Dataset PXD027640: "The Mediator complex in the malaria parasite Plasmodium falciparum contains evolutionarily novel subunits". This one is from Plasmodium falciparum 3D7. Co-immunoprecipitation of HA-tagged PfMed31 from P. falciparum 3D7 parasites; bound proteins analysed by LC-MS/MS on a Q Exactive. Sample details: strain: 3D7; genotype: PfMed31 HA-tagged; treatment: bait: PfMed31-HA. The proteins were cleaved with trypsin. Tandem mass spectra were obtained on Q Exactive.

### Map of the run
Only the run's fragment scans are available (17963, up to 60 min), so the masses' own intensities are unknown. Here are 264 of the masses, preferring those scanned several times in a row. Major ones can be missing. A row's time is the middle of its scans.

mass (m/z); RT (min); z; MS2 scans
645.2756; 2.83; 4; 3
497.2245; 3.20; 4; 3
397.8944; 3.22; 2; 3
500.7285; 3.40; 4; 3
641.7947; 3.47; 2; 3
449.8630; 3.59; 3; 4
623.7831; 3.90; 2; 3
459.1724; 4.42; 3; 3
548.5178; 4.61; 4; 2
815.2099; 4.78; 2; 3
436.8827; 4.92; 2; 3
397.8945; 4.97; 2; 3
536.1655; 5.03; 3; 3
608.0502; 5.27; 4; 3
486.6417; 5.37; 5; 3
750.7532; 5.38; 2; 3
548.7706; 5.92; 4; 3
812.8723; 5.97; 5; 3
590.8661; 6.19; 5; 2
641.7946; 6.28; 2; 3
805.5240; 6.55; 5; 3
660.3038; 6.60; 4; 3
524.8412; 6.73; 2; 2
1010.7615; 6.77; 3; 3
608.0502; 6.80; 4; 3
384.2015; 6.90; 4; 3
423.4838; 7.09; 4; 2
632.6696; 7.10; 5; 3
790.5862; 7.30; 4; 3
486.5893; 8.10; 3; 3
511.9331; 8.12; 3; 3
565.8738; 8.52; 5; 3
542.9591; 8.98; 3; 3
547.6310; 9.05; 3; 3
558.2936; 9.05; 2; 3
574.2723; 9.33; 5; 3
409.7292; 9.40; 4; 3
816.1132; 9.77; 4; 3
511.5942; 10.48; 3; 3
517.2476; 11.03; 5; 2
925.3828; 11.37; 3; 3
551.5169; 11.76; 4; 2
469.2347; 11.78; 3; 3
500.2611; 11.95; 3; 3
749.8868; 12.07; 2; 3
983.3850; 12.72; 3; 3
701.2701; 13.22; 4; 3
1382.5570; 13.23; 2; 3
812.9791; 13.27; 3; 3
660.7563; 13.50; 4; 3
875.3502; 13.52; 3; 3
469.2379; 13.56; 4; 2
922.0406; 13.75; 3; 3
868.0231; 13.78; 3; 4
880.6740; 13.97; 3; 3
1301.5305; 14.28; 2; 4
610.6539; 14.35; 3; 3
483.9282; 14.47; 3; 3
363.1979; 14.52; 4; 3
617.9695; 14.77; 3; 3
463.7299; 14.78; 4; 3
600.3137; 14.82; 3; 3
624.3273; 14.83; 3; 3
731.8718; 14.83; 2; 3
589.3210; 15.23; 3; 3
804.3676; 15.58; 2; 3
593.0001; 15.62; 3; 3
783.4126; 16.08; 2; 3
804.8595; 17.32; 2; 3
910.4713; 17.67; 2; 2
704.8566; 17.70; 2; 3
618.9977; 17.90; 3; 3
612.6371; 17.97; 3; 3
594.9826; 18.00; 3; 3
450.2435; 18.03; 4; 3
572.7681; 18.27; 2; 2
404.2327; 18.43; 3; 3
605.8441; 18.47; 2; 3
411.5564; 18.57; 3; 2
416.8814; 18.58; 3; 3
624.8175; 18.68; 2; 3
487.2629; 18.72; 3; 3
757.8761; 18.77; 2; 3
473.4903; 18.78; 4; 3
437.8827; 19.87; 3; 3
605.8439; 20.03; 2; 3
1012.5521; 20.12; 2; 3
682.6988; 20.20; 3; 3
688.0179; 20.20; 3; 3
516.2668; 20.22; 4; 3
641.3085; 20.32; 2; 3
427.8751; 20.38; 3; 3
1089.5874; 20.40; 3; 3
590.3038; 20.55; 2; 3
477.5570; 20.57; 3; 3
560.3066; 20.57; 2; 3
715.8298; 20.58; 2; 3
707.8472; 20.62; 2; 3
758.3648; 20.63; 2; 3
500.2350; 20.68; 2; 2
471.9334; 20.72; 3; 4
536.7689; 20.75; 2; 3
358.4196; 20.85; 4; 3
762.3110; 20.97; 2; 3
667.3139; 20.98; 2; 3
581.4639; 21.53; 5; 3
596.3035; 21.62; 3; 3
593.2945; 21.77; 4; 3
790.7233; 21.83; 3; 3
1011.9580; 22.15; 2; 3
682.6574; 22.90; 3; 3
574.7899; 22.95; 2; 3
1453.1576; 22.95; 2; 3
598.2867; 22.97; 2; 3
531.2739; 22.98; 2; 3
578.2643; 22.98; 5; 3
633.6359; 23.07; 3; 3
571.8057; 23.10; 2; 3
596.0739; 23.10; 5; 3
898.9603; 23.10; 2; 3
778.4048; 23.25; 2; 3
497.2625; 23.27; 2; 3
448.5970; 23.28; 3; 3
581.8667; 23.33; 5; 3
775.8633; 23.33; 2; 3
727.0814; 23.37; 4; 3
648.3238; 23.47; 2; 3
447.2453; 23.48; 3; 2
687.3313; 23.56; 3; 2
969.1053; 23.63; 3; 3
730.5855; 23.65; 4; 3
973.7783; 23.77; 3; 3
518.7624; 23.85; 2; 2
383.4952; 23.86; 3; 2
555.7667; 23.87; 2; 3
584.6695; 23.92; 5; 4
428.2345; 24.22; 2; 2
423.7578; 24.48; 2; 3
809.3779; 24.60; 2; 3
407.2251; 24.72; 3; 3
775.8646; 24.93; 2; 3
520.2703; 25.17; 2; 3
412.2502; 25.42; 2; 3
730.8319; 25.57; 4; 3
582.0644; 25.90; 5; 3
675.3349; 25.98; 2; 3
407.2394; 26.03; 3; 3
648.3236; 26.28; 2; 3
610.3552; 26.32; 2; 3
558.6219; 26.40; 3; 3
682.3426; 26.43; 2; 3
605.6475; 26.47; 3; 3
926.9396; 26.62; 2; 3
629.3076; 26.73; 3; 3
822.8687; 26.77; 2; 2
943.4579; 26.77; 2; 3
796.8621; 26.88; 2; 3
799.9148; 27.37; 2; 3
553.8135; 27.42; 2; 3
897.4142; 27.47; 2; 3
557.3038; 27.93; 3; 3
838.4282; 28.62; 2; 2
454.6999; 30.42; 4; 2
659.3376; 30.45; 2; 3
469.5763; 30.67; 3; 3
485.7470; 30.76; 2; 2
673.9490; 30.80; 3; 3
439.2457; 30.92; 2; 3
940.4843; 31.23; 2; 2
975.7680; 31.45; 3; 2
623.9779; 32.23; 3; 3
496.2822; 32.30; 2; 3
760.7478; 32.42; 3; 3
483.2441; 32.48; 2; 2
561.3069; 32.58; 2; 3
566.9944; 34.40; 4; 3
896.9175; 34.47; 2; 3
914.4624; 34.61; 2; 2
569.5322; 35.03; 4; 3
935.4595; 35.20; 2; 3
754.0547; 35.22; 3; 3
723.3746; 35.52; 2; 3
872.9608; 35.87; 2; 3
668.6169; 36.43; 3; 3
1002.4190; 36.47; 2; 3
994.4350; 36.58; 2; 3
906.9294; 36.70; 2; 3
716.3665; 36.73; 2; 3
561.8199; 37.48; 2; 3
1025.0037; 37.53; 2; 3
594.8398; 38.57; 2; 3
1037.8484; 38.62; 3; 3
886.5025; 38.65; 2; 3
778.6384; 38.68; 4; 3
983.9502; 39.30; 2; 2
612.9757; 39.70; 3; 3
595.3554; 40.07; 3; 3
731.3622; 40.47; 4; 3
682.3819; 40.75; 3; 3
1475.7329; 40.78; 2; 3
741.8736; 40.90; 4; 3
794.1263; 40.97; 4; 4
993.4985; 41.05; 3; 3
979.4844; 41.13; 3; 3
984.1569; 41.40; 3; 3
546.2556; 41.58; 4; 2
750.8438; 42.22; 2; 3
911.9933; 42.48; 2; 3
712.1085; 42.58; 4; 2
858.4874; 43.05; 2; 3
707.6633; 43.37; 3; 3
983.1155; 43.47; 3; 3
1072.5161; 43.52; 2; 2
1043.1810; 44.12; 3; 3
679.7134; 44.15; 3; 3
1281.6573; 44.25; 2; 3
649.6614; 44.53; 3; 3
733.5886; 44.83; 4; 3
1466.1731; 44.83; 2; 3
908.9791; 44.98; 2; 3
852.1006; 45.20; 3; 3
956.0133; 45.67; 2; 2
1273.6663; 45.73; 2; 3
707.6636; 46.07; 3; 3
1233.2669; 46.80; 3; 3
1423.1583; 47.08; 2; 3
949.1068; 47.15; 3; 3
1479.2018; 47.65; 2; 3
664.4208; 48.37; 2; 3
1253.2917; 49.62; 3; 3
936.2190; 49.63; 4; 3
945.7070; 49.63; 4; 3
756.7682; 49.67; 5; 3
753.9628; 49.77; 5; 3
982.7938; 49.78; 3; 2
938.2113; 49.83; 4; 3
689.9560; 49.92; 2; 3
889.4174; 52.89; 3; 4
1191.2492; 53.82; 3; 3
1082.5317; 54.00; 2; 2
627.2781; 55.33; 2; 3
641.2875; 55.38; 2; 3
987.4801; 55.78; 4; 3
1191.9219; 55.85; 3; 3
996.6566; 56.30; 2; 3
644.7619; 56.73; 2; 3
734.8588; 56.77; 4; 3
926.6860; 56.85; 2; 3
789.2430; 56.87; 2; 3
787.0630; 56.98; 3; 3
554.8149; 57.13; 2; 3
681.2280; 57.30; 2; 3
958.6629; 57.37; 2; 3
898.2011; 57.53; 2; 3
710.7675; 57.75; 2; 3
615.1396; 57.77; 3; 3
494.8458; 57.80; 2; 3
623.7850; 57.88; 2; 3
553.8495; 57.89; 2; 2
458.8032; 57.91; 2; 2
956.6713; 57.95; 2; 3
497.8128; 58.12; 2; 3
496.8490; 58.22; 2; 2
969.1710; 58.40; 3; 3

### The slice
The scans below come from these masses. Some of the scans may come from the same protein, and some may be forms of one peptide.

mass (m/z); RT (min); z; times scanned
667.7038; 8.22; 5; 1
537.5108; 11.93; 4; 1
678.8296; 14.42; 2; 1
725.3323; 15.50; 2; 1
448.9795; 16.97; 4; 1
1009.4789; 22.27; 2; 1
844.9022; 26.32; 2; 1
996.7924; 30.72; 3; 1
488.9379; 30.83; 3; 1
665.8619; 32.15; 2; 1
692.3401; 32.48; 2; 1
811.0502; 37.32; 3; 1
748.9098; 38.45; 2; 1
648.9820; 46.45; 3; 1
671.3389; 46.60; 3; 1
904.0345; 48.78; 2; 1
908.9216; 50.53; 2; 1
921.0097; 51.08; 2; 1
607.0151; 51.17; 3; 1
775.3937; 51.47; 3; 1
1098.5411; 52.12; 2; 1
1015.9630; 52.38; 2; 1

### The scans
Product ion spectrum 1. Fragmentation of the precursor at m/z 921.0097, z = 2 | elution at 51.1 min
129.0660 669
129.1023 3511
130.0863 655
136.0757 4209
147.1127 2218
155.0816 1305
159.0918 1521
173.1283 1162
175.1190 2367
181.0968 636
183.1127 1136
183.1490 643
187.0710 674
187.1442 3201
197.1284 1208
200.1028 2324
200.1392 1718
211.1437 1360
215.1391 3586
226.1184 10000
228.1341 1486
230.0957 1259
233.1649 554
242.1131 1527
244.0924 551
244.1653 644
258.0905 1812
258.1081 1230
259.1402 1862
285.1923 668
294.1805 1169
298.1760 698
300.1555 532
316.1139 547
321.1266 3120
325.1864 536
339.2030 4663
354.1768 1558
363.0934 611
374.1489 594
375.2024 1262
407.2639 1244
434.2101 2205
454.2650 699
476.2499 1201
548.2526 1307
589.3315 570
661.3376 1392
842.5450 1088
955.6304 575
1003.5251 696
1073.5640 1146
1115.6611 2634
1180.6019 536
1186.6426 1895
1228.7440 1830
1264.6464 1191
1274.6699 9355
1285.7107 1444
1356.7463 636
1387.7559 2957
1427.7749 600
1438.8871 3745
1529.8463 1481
Fragment ions: 454.2650 -> y(4) | 1073.5640 -> y(10) | 1186.6426 -> y(11) | 1285.7107 -> y(12) | 1356.7463 -> y(13) | 1427.7749 -> y(14) | 129.0660 -> b(2) | 200.1028 -> b(3) | 1274.6699 -> b(14) | 1387.7559 -> b(15) | 211.1437 -> y(2)-H2O | 339.2030 -> y(3)-H2O
Rank 1: GAAITAAVIALNADIPQLP + a sodium ion in place of a proton (+21.982 Da) (site open)
Estimated confidence: 0.90
From: Hexokinase (HK, Q02155)

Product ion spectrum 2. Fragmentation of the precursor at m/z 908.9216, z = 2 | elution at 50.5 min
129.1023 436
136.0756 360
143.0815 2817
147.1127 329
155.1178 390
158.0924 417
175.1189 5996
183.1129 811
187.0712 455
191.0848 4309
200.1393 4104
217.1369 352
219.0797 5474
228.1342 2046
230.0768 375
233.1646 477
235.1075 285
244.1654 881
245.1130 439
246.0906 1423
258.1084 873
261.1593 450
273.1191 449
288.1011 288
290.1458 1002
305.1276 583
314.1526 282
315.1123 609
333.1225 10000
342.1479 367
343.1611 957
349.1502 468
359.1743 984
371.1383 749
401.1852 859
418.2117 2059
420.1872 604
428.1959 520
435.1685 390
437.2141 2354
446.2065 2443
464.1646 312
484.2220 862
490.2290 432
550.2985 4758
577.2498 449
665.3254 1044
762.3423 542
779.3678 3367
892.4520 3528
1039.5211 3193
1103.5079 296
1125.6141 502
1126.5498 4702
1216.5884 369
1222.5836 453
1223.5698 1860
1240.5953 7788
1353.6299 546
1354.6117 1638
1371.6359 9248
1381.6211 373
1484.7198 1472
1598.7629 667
Fragment ions: 175.1189 -> y(1) | 290.1458 -> y(2) | 437.2141 -> y(3) | 550.2985 -> y(4) | 665.3254 -> y(5) | 779.3678 -> y(6) | 892.4520 -> y(7) | 1039.5211 -> y(8) | 1126.5498 -> y(9) | 1240.5953 -> y(10) | 1371.6359 -> y(11) | 1484.7198 -> y(12) | 1598.7629 -> y(13) | 219.0797 -> b(2) | 333.1225 -> b(3) | 446.2065 -> b(4) | 577.2498 -> b(5) | 158.0924 -> y(1)-NH3 | 273.1191 -> y(2)-NH3 | 420.1872 -> y(3)-NH3 | 762.3423 -> y(6)-NH3 | 1222.5836 -> y(10)-H2O | 1223.5698 -> y(10)-NH3 | 1353.6299 -> y(11)-H2O | 1354.6117 -> y(11)-NH3 | 315.1123 -> b(3)-H2O | 428.1959 -> b(4)-H2O | 191.0848 -> a(2) | 305.1276 -> a(3) | 418.2117 -> a(4) | 200.1393 -> internal-NI-CO | 228.1342 -> internal-NI | 230.0768 -> internal-ND | 233.1646 -> internal-FI-CO | 235.1075 -> internal-SF | 246.0906 -> internal-MN | 261.1593 -> internal-FI | 343.1611 -> internal-IND | 349.1502 -> internal-NSF | 359.1743 -> internal-MNI | 490.2290 -> internal-FIND
Rank 1: SMNIMNSFINDIFDR
Estimated confidence: 0.99
From: Histone H2B (PF3D7_0714000, Q8IBV7)

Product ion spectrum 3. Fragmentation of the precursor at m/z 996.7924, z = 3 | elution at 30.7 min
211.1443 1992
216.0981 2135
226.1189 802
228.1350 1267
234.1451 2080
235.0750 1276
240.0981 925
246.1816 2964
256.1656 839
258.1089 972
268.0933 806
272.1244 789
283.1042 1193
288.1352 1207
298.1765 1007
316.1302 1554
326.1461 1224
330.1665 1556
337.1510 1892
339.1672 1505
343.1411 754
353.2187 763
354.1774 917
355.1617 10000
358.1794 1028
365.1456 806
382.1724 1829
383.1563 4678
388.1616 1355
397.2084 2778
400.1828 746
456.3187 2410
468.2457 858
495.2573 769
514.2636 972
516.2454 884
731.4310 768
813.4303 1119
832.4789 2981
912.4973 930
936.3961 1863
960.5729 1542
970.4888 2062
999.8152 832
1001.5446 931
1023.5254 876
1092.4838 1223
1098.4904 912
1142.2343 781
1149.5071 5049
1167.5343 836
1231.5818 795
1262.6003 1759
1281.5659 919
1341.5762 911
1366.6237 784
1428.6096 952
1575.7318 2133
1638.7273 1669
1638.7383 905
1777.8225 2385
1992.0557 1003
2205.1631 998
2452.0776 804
Fragment ions: no ion series assigned
Rank 1: no confident match

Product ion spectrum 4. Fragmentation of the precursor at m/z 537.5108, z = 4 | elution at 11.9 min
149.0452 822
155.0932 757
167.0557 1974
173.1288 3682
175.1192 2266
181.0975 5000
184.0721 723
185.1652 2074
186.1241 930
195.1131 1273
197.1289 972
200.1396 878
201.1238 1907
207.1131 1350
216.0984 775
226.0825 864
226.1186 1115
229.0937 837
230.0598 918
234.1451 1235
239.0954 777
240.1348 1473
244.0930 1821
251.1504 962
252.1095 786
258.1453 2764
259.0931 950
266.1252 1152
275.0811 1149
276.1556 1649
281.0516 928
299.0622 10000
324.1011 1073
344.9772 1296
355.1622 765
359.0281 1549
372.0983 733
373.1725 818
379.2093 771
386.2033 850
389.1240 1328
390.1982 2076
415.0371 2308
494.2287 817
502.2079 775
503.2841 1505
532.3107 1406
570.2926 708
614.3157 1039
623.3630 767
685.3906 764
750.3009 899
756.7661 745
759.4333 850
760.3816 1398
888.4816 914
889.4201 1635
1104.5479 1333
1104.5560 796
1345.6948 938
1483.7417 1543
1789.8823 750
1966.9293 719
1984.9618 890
Fragment ions: 276.1556 -> y(2) | 390.1982 -> y(3) | 503.2841 -> y(4) | 760.3816 -> y(6) | 889.4201 -> y(7) | 1104.5560 -> y(9) | 1345.6948 -> y(11) | 324.1011 -> b(2) | 258.1453 -> y(2)-H2O | 373.1725 -> y(3)-NH3 | 614.3157 -> y(5)-NH3 | 1966.9293 -> y(16)-NH3
Rank 1: YC[+57.0215]NNLHQISKEEQLNEK
Estimated confidence: 0.99
From: G-protein associated signal transduction protein, putative (PF3D7_0607400, C6KSS2)

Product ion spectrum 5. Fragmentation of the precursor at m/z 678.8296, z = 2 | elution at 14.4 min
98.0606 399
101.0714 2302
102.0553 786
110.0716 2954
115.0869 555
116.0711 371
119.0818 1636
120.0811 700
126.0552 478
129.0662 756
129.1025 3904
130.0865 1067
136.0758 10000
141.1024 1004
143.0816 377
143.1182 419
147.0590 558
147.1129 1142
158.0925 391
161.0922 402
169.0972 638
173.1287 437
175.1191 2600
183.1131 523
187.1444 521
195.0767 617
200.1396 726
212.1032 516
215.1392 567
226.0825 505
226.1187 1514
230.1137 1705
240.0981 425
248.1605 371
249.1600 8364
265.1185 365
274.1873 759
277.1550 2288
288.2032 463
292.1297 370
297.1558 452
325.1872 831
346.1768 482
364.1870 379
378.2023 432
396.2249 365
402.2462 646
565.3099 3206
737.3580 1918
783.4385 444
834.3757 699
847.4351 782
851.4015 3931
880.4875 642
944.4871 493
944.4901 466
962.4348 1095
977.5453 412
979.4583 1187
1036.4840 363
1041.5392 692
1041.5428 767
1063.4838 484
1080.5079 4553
Fragment ions: 175.1191 -> y(1) | 274.1873 -> y(2) | 402.2462 -> y(3) | 565.3099 -> y(4) | 737.3580 -> y(6) | 851.4015 -> y(7) | 979.4583 -> y(8) | 1080.5079 -> y(9) | 277.1550 -> b(2) | 378.2023 -> b(3) | 158.0925 -> y(1)-NH3 | 834.3757 -> y(7)-NH3 | 962.4348 -> y(8)-NH3 | 1063.4838 -> y(9)-NH3 | 249.1600 -> a(2) | 187.1444 -> internal-IT-CO | 212.1032 -> internal-TQ-H2O | 215.1392 -> internal-IT | 230.1137 -> internal-TQ | 292.1297 -> internal-YQ | 101.0714 -> imm. Q | 136.0758 -> imm. Y
Rank 1: YITQNGDYQVR
Estimated confidence: 0.99
From: AP-1 complex subunit mu-1 (PF3D7_1311400, Q8IEK4)

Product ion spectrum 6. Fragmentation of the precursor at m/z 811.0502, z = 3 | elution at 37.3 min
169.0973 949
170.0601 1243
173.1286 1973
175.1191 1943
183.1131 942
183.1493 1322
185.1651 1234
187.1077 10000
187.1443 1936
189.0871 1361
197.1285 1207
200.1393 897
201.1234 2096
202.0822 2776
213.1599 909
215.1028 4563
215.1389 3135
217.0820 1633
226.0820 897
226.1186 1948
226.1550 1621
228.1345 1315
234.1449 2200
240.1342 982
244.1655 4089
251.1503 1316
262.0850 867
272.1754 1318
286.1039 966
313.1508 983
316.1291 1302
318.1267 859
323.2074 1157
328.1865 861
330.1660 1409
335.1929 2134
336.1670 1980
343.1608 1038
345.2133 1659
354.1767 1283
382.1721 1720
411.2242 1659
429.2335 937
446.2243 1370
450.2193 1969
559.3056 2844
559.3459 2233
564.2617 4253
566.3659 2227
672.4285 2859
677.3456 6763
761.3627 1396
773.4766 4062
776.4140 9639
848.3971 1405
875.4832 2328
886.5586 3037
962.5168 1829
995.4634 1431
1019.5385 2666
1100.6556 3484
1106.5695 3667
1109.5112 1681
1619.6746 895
Fragment ions: 234.1449 -> y(2) | 335.1929 -> y(3) | 450.2193 -> y(4) | 564.2617 -> y(5) | 677.3456 -> y(6) | 776.4140 -> y(7) | 875.4832 -> y(8) | 962.5168 -> y(9) | 1019.5385 -> y(10) | 1106.5695 -> y(11) | 446.2243 -> b(3) | 559.3056 -> b(4) | 761.3627 -> b(6) | 848.3971 -> b(7) | 995.4634 -> b(8) | 1109.5112 -> b(9) | 215.1028 -> b(3)-NH3 2+ | 343.1608 -> internal-LND
Rank 1: KMWISDSFNSESGSVVLNDTSK
Estimated confidence: 0.99
From: Hexokinase (HK, Q02155)

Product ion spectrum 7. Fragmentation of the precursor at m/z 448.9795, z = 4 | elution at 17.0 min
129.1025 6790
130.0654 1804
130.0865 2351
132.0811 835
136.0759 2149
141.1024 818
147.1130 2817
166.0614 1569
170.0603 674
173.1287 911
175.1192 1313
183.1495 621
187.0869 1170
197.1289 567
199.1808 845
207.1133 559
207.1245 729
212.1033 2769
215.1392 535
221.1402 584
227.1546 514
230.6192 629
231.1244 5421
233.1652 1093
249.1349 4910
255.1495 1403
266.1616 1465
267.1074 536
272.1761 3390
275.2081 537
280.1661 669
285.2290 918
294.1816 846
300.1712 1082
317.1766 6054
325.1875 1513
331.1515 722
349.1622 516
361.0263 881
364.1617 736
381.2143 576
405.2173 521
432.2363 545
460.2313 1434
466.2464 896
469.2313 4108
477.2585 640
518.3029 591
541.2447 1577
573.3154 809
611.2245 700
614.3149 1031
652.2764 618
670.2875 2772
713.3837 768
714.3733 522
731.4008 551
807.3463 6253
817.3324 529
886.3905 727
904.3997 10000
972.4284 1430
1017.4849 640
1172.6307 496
Fragment ions: 147.1130 -> y(1) | 294.1816 -> y(2) | 381.2143 -> y(3) | 541.2447 -> y(4) | 670.2875 -> y(5) | 807.3463 -> y(6) | 904.3997 -> y(7) | 1017.4849 -> y(8) | 266.1616 -> b(2) | 477.2585 -> b(4) | 129.1025 -> y(1)-H2O | 130.0865 -> y(1)-NH3 | 652.2764 -> y(5)-H2O | 886.3905 -> y(7)-H2O | 249.1349 -> b(2)-NH3 | 460.2313 -> b(4)-NH3 | 230.6192 -> b(4)-NH3 2+ | 573.3154 -> b(5)-NH3 | 325.1875 -> internal-PNL | 349.1622 -> internal-HPN | 364.1617 -> internal-PHE | 611.2245 -> internal-PHEC[+57.0215]S
Rank 1: KHPNLWIPHEC[+57.0215]SFK
Estimated confidence: 0.99
From: Hexokinase (HK, Q02155)

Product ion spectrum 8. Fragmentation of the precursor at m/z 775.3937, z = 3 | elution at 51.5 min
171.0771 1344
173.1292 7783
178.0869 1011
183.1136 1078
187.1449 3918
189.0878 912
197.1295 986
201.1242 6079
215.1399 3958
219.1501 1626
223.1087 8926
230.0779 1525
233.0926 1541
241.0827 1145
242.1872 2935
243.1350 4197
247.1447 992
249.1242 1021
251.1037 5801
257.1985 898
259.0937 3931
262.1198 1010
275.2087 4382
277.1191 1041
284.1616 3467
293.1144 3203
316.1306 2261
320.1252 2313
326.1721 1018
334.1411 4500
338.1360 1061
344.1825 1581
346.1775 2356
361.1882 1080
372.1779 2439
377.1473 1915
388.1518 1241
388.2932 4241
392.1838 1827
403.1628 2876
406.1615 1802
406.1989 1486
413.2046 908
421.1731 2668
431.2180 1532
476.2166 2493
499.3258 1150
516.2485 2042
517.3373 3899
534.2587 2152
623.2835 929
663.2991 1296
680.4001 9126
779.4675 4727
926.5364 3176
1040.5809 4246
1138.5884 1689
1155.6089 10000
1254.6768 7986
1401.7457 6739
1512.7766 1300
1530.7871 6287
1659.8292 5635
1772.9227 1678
Fragment ions: 275.2087 -> y(2) | 388.2932 -> y(3) | 517.3373 -> y(4) | 680.4001 -> y(5) | 779.4675 -> y(6) | 926.5364 -> y(7) | 1040.5809 -> y(8) | 1155.6089 -> y(9) | 1254.6768 -> y(10) | 1401.7457 -> y(11) | 1530.7871 -> y(12) | 1659.8292 -> y(13) | 1772.9227 -> y(14) | 201.1242 -> b(2) | 257.1985 -> y(2)-H2O | 499.3258 -> y(4)-H2O | 1138.5884 -> y(9)-NH3 | 1512.7766 -> y(12)-H2O | 183.1136 -> b(2)-H2O | 346.1775 -> b(3)-H2O | 534.2587 -> b(5)-H2O | 173.1292 -> a(2) | 171.0771 -> internal-ST-H2O | 187.1449 -> internal-TL-CO | 189.0878 -> internal-ST | 197.1295 -> internal-TL-H2O | 215.1399 -> internal-TL | 219.1501 -> internal-FV-CO | 223.1087 -> internal-SY-CO | 230.0779 -> internal-DN | 233.0926 -> internal-SY-H2O | 241.0827 -> internal-EE-H2O | 242.1872 -> internal-LK | 243.1350 -> internal-LE | 247.1447 -> internal-FV | 249.1242 -> internal-EF-CO | 251.1037 -> internal-SY | 259.0937 -> internal-EE | 262.1198 -> internal-NF | 277.1191 -> internal-EF | 293.1144 -> internal-YE | 320.1252 -> internal-SYS-H2O | 326.1721 -> internal-TLE-H2O | 338.1360 -> internal-SYS | 344.1825 -> internal-TLE | 361.1882 -> internal-NFV | 372.1779 -> internal-LEE | 377.1473 -> internal-DNF | 388.1518 -> internal-EEF-H2O | 392.1838 -> internal-VYE | 406.1615 -> internal-EEF | 406.1989 -> internal-YEL | 431.2180 -> internal-STLE | 476.2166 -> internal-FVDN
Rank 1: ISYSTLEEFVDNFVYELKK
Estimated confidence: 0.99
From: Hexokinase (HK, Q02155)

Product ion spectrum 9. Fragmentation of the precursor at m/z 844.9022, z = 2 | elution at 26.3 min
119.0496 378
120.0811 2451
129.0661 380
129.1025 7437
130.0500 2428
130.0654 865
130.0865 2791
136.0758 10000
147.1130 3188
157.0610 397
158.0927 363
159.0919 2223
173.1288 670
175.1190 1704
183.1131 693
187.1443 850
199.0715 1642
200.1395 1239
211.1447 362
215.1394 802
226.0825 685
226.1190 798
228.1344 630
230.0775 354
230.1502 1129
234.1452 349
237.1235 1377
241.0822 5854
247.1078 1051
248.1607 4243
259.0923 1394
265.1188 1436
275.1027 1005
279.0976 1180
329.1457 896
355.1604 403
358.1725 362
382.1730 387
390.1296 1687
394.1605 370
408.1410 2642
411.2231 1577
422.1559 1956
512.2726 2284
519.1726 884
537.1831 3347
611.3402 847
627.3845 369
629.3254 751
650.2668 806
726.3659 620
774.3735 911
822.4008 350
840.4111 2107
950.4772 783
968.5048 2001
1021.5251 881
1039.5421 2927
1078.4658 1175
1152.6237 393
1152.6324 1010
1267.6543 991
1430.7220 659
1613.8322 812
Fragment ions: 147.1130 -> y(1) | 248.1607 -> y(2) | 411.2231 -> y(3) | 512.2726 -> y(4) | 611.3402 -> y(5) | 726.3659 -> y(6) | 840.4111 -> y(7) | 968.5048 -> y(8) | 1039.5421 -> y(9) | 1152.6237 -> y(10) | 1267.6543 -> y(11) | 1430.7220 -> y(12) | 130.0500 -> b(1) | 259.0923 -> b(2) | 422.1559 -> b(3) | 537.1831 -> b(4) | 650.2668 -> b(5) | 1078.4658 -> b(9) | 129.1025 -> y(1)-H2O | 130.0865 -> y(1)-NH3 | 230.1502 -> y(2)-H2O | 822.4008 -> y(7)-H2O | 1021.5251 -> y(9)-H2O | 241.0822 -> b(2)-H2O | 519.1726 -> b(4)-H2O | 394.1605 -> a(3) | 200.1395 -> internal-AK | 230.0775 -> internal-ND | 237.1235 -> internal-TY-CO | 247.1078 -> internal-TY-H2O | 265.1188 -> internal-TY | 279.0976 -> internal-YD | 329.1457 -> internal-NDV | 358.1725 -> internal-KND | 390.1296 -> internal-EYD-H2O | 408.1410 -> internal-EYD | 136.0758 -> imm. Y
Rank 1: [+42.0106]-SEYDIAKNDVTYTK
Estimated confidence: 0.99
From: Hexokinase (HK, Q02155)

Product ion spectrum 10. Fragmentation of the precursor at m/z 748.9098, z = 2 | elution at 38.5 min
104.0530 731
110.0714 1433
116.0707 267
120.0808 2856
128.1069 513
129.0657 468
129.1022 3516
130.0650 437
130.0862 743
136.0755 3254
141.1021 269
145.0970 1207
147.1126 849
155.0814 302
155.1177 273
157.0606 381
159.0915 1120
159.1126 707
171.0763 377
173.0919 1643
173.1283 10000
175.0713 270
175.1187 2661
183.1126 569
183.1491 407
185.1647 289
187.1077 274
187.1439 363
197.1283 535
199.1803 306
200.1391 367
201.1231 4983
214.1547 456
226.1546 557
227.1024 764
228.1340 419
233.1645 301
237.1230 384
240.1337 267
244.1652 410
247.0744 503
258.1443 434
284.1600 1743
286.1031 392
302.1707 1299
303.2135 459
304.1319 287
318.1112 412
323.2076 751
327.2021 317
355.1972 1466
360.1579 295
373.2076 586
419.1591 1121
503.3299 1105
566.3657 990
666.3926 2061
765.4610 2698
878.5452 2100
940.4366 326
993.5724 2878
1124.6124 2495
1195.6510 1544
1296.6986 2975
Fragment ions: 175.1187 -> y(1) | 303.2135 -> y(2) | 503.3299 -> y(4) | 666.3926 -> y(5) | 765.4610 -> y(6) | 878.5452 -> y(7) | 993.5724 -> y(8) | 1124.6124 -> y(9) | 1195.6510 -> y(10) | 1296.6986 -> y(11) | 201.1231 -> b(2) | 302.1707 -> b(3) | 373.2076 -> b(4) | 183.1126 -> b(2)-H2O | 284.1600 -> b(3)-H2O | 355.1972 -> b(4)-H2O | 173.1283 -> a(2) | 145.0970 -> internal-TA-CO | 155.0814 -> internal-TA-H2O | 173.0919 -> internal-TA | 247.0744 -> internal-MD | 304.1319 -> internal-TAM | 318.1112 -> internal-AMD | 360.1579 -> internal-MDI | 419.1591 -> internal-TAMD | 104.0530 -> imm. M | 136.0755 -> imm. Y
Rank 1: TVTAMDIVYSLKR
Estimated confidence: 0.99
From: Histone H4 (PF3D7_1105000, Q8IIV2)

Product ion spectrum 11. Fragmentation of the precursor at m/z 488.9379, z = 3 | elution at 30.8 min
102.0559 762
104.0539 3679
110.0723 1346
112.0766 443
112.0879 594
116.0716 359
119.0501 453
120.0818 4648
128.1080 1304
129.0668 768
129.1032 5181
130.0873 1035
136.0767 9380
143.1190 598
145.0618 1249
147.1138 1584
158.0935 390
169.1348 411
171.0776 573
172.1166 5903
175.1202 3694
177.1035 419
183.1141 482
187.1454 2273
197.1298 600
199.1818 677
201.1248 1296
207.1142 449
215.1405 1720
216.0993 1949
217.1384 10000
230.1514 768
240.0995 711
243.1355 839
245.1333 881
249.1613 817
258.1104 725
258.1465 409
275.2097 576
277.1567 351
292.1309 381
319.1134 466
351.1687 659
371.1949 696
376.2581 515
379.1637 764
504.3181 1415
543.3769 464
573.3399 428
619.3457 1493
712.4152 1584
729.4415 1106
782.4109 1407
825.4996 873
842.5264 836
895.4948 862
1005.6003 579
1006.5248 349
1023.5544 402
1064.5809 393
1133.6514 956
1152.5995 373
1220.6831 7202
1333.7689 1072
Fragment ions: 175.1202 -> y(1) | 543.3769 -> y(4) | 729.4415 -> y(6) | 842.5264 -> y(7) | 1005.6003 -> y(8) | 1133.6514 -> y(10) | 1220.6831 -> y(11) | 1333.7689 -> y(12) | 245.1333 -> b(2) | 158.0935 -> y(1)-NH3 | 712.4152 -> y(6)-NH3 | 825.4996 -> y(7)-NH3 | 217.1384 -> a(2) | 129.0668 -> internal-GA | 145.0618 -> internal-SG | 183.1141 -> internal-IS-H2O | 201.1248 -> internal-IS | 215.1405 -> internal-EI-CO | 216.0993 -> internal-SGA | 243.1355 -> internal-EI | 249.1613 -> internal-YL-CO | 258.1465 -> internal-ISG | 277.1567 -> internal-YL | 292.1309 -> internal-GAY | 379.1637 -> internal-SGAY | 102.0559 -> imm. E | 104.0539 -> imm. M | 112.0879 -> imm. R-NH3 | 136.0767 -> imm. Y
Rank 1: MISGAYLGEIVRR
Estimated confidence: 0.99
From: Hexokinase (HK, Q02155)

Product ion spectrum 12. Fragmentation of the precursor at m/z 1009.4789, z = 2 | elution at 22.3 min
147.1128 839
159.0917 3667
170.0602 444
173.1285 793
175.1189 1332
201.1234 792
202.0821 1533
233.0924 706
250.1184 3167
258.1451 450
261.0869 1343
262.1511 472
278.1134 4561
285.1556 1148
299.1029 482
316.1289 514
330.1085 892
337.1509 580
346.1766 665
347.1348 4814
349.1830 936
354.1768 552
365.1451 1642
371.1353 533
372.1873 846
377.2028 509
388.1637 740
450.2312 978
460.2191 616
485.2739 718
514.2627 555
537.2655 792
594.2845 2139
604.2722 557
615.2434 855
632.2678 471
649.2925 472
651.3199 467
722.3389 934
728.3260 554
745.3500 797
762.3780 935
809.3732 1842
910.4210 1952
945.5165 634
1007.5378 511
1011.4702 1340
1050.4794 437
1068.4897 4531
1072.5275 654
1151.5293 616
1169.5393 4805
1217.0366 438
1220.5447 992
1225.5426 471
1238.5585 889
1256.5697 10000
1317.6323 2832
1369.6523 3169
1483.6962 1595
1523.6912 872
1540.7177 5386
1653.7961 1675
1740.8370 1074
Fragment ions: 175.1189 -> y(1) | 262.1511 -> y(2) | 349.1830 -> y(3) | 450.2312 -> y(4) | 537.2655 -> y(5) | 594.2845 -> y(6) | 722.3389 -> y(7) | 809.3732 -> y(8) | 910.4210 -> y(9) | 1011.4702 -> y(10) | 1068.4897 -> y(11) | 1169.5393 -> y(12) | 1256.5697 -> y(13) | 1369.6523 -> y(14) | 1483.6962 -> y(15) | 1540.7177 -> y(16) | 1653.7961 -> y(17) | 1740.8370 -> y(18) | 278.1134 -> b(2) | 365.1451 -> b(3) | 649.2925 -> b(6) | 762.3780 -> b(7) | 1050.4794 -> y(11)-H2O | 1151.5293 -> y(12)-H2O | 1238.5585 -> y(13)-H2O | 1523.6912 -> y(16)-NH3 | 261.0869 -> b(2)-NH3 | 347.1348 -> b(3)-H2O | 460.2191 -> b(4)-H2O | 632.2678 -> b(6)-NH3 | 745.3500 -> b(7)-NH3 | 250.1184 -> a(2) | 337.1509 -> a(3) | 173.1285 -> internal-SL-CO | 201.1234 -> internal-SL | 258.1451 -> internal-SLG | 285.1556 -> internal-LGN | 372.1873 -> internal-SLGN
Rank 1: NYSLGNLSTGTTSQGSTSSR
Estimated confidence: 0.99
From: Uncharacterized protein (PF3D7_0702500, Q8IC42)

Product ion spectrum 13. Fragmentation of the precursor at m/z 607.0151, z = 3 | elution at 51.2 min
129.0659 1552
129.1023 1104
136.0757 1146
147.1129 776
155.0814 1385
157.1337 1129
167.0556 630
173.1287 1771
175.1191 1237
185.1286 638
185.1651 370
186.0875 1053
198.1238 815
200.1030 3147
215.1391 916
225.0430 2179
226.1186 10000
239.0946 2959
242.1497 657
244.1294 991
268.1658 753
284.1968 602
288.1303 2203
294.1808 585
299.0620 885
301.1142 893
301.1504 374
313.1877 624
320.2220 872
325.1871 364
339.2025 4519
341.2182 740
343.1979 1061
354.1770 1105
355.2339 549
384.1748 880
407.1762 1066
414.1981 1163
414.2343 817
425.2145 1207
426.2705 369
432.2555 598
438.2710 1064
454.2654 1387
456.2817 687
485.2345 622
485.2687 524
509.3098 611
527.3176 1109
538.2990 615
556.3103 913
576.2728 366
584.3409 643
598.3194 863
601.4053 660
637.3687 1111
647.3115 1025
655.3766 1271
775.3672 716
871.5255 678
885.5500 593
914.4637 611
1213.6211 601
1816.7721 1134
Compared with scan 1, the neutral mass is about 21.98 Da lighter. The peaks in common include that scan's b(2), b(3) and y(4).
Fragment ions: 454.2654 -> y(4) | 129.0659 -> b(2) | 200.1030 -> b(3) | 313.1877 -> b(4) | 414.2343 -> b(5) | 485.2687 -> b(6) | 556.3103 -> b(7) | 655.3766 -> b(8) | 339.2025 -> y(3)-H2O | 538.2990 -> b(7)-H2O | 637.3687 -> b(8)-H2O
Rank 1: GAAITAAVIALNADIPQLP
Estimated confidence: 0.90
From: Hexokinase (HK, Q02155)

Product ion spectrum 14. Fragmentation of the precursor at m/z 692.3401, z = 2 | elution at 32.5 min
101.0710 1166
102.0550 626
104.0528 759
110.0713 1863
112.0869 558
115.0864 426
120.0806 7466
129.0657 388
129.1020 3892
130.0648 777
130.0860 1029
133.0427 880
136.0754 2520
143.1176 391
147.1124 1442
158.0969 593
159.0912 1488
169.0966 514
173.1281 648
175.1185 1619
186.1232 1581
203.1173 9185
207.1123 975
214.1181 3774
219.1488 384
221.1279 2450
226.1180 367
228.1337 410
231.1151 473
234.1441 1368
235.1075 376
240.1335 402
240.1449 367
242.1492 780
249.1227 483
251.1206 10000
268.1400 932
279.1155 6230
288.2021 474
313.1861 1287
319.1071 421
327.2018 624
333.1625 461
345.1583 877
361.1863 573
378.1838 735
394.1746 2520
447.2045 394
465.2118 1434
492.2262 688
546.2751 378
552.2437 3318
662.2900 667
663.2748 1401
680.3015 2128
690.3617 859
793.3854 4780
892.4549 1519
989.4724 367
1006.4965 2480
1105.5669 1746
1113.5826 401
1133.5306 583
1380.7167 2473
Fragment ions: 147.1124 -> y(1) | 234.1441 -> y(2) | 394.1746 -> y(3) | 465.2118 -> y(4) | 552.2437 -> y(5) | 680.3015 -> y(6) | 793.3854 -> y(7) | 892.4549 -> y(8) | 1006.4965 -> y(9) | 1105.5669 -> y(10) | 279.1155 -> b(2) | 378.1838 -> b(3) | 492.2262 -> b(4) | 129.1020 -> y(1)-H2O | 130.0860 -> y(1)-NH3 | 447.2045 -> y(4)-H2O | 662.2900 -> y(6)-H2O | 663.2748 -> y(6)-NH3 | 989.4724 -> y(9)-NH3 | 251.1206 -> a(2) | 186.1232 -> internal-VN-CO | 214.1181 -> internal-VN | 231.1151 -> internal-MV | 242.1492 -> internal-LQ | 313.1861 -> internal-VNV | 319.1071 -> internal-SAC[+57.0215] | 327.2018 -> internal-NVL | 345.1583 -> internal-MVN | 101.0710 -> imm. Q | 104.0528 -> imm. M | 120.0806 -> imm. F | 133.0427 -> imm. C(cam)
Rank 1: FMVNVLQSAC[+57.0215]SK
Estimated confidence: 0.99
From: Hexokinase (HK, Q02155)

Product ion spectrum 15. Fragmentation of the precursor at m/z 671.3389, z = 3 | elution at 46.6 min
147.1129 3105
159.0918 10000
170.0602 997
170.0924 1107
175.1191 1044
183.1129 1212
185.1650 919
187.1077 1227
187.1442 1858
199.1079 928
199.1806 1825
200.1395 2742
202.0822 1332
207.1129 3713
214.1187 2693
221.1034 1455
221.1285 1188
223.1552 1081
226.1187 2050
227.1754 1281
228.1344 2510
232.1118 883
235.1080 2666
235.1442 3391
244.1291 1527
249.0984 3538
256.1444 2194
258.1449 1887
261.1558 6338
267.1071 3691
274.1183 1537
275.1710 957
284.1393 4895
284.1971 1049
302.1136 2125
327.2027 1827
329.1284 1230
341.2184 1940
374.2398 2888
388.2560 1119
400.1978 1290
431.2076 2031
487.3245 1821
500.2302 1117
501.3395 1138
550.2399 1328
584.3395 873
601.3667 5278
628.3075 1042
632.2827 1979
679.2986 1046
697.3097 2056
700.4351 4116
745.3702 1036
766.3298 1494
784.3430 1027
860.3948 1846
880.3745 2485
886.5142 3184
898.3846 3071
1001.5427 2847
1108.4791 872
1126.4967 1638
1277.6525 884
Fragment ions: 147.1129 -> y(1) | 261.1558 -> y(2) | 374.2398 -> y(3) | 487.3245 -> y(4) | 601.3667 -> y(5) | 700.4351 -> y(6) | 886.5142 -> y(7) | 1001.5427 -> y(8) | 267.1071 -> b(2) | 550.2399 -> b(4) | 697.3097 -> b(5) | 784.3430 -> b(6) | 898.3846 -> b(7) | 1126.4967 -> b(9) | 244.1291 -> y(2)-NH3 | 584.3395 -> y(5)-NH3 | 249.0984 -> b(2)-H2O | 679.2986 -> b(5)-H2O | 766.3298 -> b(6)-H2O | 880.3745 -> b(7)-H2O | 1108.4791 -> b(9)-H2O | 199.1806 -> internal-LL-CO | 200.1395 -> internal-NI-CO | 202.0822 -> internal-SN | 207.1129 -> internal-FS-CO | 214.1187 -> internal-VN | 227.1754 -> internal-LL | 228.1344 -> internal-NI | 235.1080 -> internal-FS | 256.1444 -> internal-PW-CO | 274.1183 -> internal-DW-CO | 284.1393 -> internal-PW | 302.1136 -> internal-DW | 327.2027 -> internal-VNL | 341.2184 -> internal-NLL | 400.1978 -> internal-WVN | 431.2076 -> internal-PWF | 632.2827 -> internal-PWFSN | 745.3702 -> internal-PWFSNI | 159.0918 -> imm. W
Rank 1: EHPWFSNIDWVNLLNK
Estimated confidence: 0.99
From: cAMP-dependent protein kinase catalytic subunit (PF3D7_0934800, Q7K6A0)

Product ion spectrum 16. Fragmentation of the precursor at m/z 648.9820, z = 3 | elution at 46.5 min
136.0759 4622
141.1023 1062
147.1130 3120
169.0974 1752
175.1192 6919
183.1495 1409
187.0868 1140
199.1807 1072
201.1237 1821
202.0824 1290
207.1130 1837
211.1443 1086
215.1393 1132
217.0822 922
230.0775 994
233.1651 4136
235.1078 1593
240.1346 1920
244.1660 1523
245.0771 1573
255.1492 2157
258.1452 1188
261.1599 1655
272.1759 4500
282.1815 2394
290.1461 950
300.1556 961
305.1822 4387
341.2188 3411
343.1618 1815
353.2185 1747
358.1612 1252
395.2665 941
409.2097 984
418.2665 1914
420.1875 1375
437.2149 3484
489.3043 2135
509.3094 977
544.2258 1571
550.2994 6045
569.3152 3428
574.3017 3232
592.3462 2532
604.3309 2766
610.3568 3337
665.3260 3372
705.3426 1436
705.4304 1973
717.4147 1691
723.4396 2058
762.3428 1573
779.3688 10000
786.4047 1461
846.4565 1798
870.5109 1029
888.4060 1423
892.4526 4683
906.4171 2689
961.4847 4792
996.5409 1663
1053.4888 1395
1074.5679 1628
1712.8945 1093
Compared with scan 2, the neutral mass is about 128.10 Da heavier. Shared peaks include that scan's y(1), y(2), y(3), y(4), y(5), y(6) and y(7). Moved by the same mass: that scan's b(4) to 574.3017 (b(5) here), b(5) to 705.3426 (b(6) here).
Fragment ions: 175.1192 -> y(1) | 290.1461 -> y(2) | 437.2149 -> y(3) | 550.2994 -> y(4) | 665.3260 -> y(5) | 779.3688 -> y(6) | 892.4526 -> y(7) | 574.3017 -> b(5) | 705.3426 -> b(6) | 906.4171 -> b(8) | 1053.4888 -> b(9) | 420.1875 -> y(3)-NH3 | 762.3428 -> y(6)-NH3 | 888.4060 -> b(8)-H2O | 343.1618 -> internal-IND
Rank 1: KSMNIMNSFINDIFDR
Estimated confidence: 0.99
From: Histone H2B (PF3D7_0714000, Q8IBV7)

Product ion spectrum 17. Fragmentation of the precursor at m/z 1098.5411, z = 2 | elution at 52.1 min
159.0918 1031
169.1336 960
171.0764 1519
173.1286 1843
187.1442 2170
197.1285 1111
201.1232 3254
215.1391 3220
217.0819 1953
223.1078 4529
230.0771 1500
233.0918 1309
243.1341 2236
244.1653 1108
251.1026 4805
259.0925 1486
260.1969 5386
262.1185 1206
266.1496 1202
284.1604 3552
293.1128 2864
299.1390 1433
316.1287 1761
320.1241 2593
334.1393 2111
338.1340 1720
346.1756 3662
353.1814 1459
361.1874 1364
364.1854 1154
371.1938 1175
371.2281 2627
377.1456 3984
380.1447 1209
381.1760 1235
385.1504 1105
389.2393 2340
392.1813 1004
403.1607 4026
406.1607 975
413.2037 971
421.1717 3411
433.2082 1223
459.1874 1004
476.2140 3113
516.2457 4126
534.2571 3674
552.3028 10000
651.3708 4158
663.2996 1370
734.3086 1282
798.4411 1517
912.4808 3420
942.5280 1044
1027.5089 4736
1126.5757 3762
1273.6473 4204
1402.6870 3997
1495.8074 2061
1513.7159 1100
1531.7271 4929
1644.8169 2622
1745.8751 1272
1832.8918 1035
Against scan 8, this peptide measures about 128.09 Da lighter. Recurring here: that scan's b(2). Moved by the same mass: scan 8's y(3) to 260.1969 (y(2) here), y(4) to 389.2393 (y(3) here), y(5) to 552.3028 (y(4) here), y(6) to 651.3708 (y(5) here), y(7) to 798.4411 (y(6) here).
Fragment ions: 260.1969 -> y(2) | 389.2393 -> y(3) | 552.3028 -> y(4) | 651.3708 -> y(5) | 798.4411 -> y(6) | 912.4808 -> y(7) | 1027.5089 -> y(8) | 1126.5757 -> y(9) | 1273.6473 -> y(10) | 1402.6870 -> y(11) | 1531.7271 -> y(12) | 1644.8169 -> y(13) | 1745.8751 -> y(14) | 1832.8918 -> y(15) | 201.1232 -> b(2) | 364.1854 -> b(3) | 371.2281 -> y(3)-H2O | 1513.7159 -> y(12)-H2O | 346.1756 -> b(3)-H2O | 433.2082 -> b(4)-H2O | 534.2571 -> b(5)-H2O | 173.1286 -> a(2) | 187.1442 -> internal-TL-CO | 197.1285 -> internal-TL-H2O | 215.1391 -> internal-TL | 223.1078 -> internal-SY-CO | 230.0771 -> internal-DN | 233.0918 -> internal-SY-H2O | 243.1341 -> internal-LE | 251.1026 -> internal-SY | 259.0925 -> internal-EE | 262.1185 -> internal-NF | 293.1128 -> internal-YE | 320.1241 -> internal-SYS-H2O | 338.1340 -> internal-SYS | 361.1874 -> internal-NFV | 377.1456 -> internal-DNF | 392.1813 -> internal-VYE | 406.1607 -> internal-EEF | 476.2140 -> internal-FVDN
Rank 1: ISYSTLEEFVDNFVYELK
Estimated confidence: 0.99
From: Hexokinase (HK, Q02155)

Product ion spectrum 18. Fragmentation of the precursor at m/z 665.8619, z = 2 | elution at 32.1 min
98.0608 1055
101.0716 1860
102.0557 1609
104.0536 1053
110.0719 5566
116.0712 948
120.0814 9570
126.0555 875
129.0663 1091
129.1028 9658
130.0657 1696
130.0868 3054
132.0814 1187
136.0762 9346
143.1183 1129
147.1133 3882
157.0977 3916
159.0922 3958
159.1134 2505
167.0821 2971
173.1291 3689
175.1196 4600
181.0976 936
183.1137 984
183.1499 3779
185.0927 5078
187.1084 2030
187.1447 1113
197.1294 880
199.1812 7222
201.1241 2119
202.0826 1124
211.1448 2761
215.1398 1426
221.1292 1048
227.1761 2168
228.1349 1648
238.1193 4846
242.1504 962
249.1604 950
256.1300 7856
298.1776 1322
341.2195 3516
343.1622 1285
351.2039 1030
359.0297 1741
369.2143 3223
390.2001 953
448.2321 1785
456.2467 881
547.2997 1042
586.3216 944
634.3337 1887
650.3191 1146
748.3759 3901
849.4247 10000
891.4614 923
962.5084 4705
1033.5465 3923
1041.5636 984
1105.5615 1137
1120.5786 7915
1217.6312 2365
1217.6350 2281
Fragment ions: 175.1196 -> y(1) | 448.2321 -> y(3) | 547.2997 -> y(4) | 634.3337 -> y(5) | 748.3759 -> y(6) | 849.4247 -> y(7) | 962.5084 -> y(8) | 1033.5465 -> y(9) | 1120.5786 -> y(10) | 1217.6312 -> y(11) | 211.1448 -> b(2) | 298.1776 -> b(3) | 369.2143 -> b(4) | 351.2039 -> b(4)-H2O | 183.1499 -> a(2) | 341.2195 -> a(4) | 238.1193 -> internal-PSA-H2O | 256.1300 -> internal-PSA | 159.0922 -> imm. W
Rank 1: IPSALTNSVSWR
Estimated confidence: 0.99
From: AP-1 complex subunit mu-1 (PF3D7_1311400, Q8IEK4)

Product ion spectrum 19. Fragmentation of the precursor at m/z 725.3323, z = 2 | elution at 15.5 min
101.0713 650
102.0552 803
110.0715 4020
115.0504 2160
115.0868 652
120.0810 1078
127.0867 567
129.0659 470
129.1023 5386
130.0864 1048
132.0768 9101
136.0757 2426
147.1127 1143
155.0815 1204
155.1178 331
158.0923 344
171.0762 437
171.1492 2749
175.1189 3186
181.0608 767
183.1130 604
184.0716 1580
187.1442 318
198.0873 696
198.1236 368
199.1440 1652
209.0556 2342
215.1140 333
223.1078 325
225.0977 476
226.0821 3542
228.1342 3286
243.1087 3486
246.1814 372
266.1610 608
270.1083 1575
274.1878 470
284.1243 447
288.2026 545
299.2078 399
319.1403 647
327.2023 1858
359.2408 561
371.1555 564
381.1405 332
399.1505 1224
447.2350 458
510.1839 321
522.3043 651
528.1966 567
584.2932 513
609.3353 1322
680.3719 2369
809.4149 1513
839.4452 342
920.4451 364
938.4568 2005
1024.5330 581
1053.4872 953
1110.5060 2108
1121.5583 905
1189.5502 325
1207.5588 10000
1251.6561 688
Fragment ions: 175.1189 -> y(1) | 288.2026 -> y(2) | 359.2408 -> y(3) | 522.3043 -> y(4) | 609.3353 -> y(5) | 680.3719 -> y(6) | 809.4149 -> y(7) | 938.4568 -> y(8) | 1053.4872 -> y(9) | 1110.5060 -> y(10) | 1207.5588 -> y(11) | 243.1087 -> b(2) | 158.0923 -> y(1)-NH3 | 920.4451 -> y(8)-H2O | 1189.5502 -> y(11)-H2O | 225.0977 -> b(2)-H2O | 226.0821 -> b(2)-NH3 | 215.1140 -> a(2) | 270.1083 -> internal-PGD | 399.1505 -> internal-PGDE | 528.1966 -> internal-PGDEE | 101.0713 -> imm. Q | 102.0552 -> imm. E | 136.0757 -> imm. Y
Rank 1: NQPGDEEASYAIR
Estimated confidence: 0.99
From: PIN domain-containing protein (PF3D7_1225300, Q8I5G4)

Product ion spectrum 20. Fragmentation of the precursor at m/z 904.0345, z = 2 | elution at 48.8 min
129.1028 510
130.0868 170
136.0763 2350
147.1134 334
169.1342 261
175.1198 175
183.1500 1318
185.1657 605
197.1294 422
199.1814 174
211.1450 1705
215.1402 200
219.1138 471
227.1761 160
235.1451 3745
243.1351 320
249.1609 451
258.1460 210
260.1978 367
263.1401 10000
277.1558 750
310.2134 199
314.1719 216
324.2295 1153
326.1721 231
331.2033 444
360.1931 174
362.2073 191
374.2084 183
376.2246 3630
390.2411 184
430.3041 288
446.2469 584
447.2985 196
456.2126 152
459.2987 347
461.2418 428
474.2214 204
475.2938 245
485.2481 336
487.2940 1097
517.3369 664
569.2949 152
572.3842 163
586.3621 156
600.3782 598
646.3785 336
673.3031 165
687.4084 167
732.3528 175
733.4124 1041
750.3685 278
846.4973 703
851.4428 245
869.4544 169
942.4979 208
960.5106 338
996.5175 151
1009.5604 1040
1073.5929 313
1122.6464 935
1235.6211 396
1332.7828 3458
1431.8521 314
Fragment ions: 147.1134 -> y(1) | 260.1978 -> y(2) | 430.3041 -> y(4) | 517.3369 -> y(5) | 646.3785 -> y(6) | 733.4124 -> y(7) | 846.4973 -> y(8) | 1009.5604 -> y(9) | 1122.6464 -> y(10) | 1332.7828 -> y(12) | 1431.8521 -> y(13) | 263.1401 -> b(2) | 376.2246 -> b(3) | 475.2938 -> b(4) | 129.1028 -> y(1)-H2O | 130.0868 -> y(1)-NH3 | 235.1451 -> a(2) | 447.2985 -> a(4) | 169.1342 -> internal-VP-CO | 183.1500 -> internal-PI-CO | 197.1294 -> internal-VP | 199.1814 -> internal-II-CO | 211.1450 -> internal-PI | 227.1761 -> internal-II | 249.1609 -> internal-YI-CO | 258.1460 -> internal-SGI | 277.1558 -> internal-YI | 310.2134 -> internal-IVP | 324.2295 -> internal-PII | 390.2411 -> internal-IIY | 487.2940 -> internal-PIIY | 600.3782 -> internal-PIIYI | 687.4084 -> internal-PIIYIS | 136.0763 -> imm. Y
Rank 1: VYIVPIIYISESGIIK
Estimated confidence: 0.99
From: PIN domain-containing protein (PF3D7_1225300, Q8I5G4)

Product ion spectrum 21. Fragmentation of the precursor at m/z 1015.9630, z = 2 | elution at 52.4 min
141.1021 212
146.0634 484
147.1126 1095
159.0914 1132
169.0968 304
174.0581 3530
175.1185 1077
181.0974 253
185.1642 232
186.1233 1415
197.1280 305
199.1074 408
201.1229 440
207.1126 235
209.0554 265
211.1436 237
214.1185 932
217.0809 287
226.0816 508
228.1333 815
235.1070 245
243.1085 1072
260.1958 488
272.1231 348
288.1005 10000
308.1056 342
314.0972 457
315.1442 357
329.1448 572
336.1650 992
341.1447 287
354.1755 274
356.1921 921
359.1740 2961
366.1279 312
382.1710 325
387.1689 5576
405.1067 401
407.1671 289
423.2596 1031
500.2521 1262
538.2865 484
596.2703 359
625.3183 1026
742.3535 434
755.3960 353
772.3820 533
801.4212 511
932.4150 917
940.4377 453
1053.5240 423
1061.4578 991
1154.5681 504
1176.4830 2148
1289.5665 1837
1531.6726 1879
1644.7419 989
Fragment ions: 147.1126 -> y(1) | 260.1958 -> y(2) | 423.2596 -> y(3) | 538.2865 -> y(4) | 625.3183 -> y(5) | 772.3820 -> y(6) | 932.4150 -> y(7) | 1061.4578 -> y(8) | 1176.4830 -> y(9) | 1289.5665 -> y(10) | 1531.6726 -> y(12) | 1644.7419 -> y(13) | 174.0581 -> b(1) | 288.1005 -> b(2) | 387.1689 -> b(3) | 500.2521 -> b(4) | 742.3535 -> b(6) | 146.0634 -> a(1) | 359.1740 -> a(3) | 186.1233 -> internal-NV-CO | 207.1126 -> internal-FS-CO | 214.1185 -> internal-NV | 228.1333 -> internal-LN | 235.1070 -> internal-FS | 243.1085 -> internal-NQ | 308.1056 -> internal-C[+57.0215]F | 356.1921 -> internal-LNQ | 366.1279 -> internal-SDY | 405.1067 -> internal-DEC[+57.0215]
Rank 1: [+42.0106]-MNVLNQIDEC[+57.0215]FSDYLK
Estimated confidence: 0.99
From: Mini-chromosome maintenance complex-binding protein, putative (PF3D7_1412100, Q8ILX3)

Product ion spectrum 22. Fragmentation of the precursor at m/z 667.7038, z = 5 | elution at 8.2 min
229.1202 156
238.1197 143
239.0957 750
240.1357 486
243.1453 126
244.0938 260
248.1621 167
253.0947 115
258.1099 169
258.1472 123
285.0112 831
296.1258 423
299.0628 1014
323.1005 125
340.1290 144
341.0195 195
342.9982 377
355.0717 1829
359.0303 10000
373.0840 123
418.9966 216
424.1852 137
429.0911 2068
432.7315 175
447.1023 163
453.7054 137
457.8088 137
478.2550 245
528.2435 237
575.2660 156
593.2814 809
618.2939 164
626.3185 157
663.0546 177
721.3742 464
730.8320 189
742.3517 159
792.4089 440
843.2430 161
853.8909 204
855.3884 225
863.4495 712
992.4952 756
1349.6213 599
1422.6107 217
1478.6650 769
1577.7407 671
Fragment ions: no ion series assigned
Rank 1: not identified

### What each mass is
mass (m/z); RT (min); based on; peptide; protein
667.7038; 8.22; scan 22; no label; -
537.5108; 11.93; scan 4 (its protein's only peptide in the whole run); YC[+57.0215]NNLHQISKEEQLNEK; G-protein associated signal transduction protein, putative (C6KSS2) (rests on one peptide)
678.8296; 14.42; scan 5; YITQNGDYQVR; AP-1 complex subunit mu-1 (Q8IEK4)
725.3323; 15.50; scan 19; NQPGDEEASYAIR; PIN domain-containing protein (Q8I5G4)
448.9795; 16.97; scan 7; KHPNLWIPHEC[+57.0215]SFK; HK
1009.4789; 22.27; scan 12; NYSLGNLSTGTTSQGSTSSR; Uncharacterized protein (Q8IC42)
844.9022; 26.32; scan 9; [+42.0106]-SEYDIAKNDVTYTK; HK
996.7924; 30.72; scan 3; no label; -
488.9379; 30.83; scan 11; MISGAYLGEIVRR; HK
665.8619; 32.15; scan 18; IPSALTNSVSWR; AP-1 complex subunit mu-1 (Q8IEK4)
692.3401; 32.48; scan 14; FMVNVLQSAC[+57.0215]SK; HK
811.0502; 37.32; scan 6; KMWISDSFNSESGSVVLNDTSK; HK
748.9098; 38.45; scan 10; TVTAMDIVYSLKR; Histone H4 (Q8IIV2)
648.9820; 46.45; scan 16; KSMNIMNSFINDIFDR; Histone H2B (Q8IBV7)
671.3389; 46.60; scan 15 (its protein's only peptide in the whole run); EHPWFSNIDWVNLLNK; cAMP-dependent protein kinase catalytic subunit (Q7K6A0) (rests on one peptide)
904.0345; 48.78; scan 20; VYIVPIIYISESGIIK; PIN domain-containing protein (Q8I5G4)
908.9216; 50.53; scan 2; SMNIMNSFINDIFDR; Histone H2B (Q8IBV7)
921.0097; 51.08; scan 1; GAAITAAVIALNADIPQLP plus a sodium ion in place of a proton (+21.982 Da), site not determined; HK
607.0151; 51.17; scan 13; GAAITAAVIALNADIPQLP; HK
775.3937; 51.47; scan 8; ISYSTLEEFVDNFVYELKK; HK
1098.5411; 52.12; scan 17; ISYSTLEEFVDNFVYELK; HK
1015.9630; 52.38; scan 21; [+42.0106]-MNVLNQIDEC[+57.0215]FSDYLK; Mini-chromosome maintenance complex-binding protein, putative (Q8ILX3)

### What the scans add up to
- Scans 1, 6, 7, 8, 9, 11, 13, 14 and 17: 8 peptides of Hexokinase (HK, Q02155). These scans cover residues 2-15, 42-60, 67-80, 324-370 and 475-493 of its 493 residues.
- Scans 2 and 16: 2 peptides of Histone H2B (PF3D7_0714000, Q8IBV7). These scans cover residues 54-69 of its 123 residues.
- Scans 5 and 18: 2 peptides of AP-1 complex subunit mu-1 (PF3D7_1311400, Q8IEK4). These scans cover residues 149-160 and 425-435 of its 437 residues.
- Scans 19 and 20: 2 peptides of PIN domain-containing protein (PF3D7_1225300, Q8I5G4). These scans cover residues 71-83 and 279-294 of its 346 residues.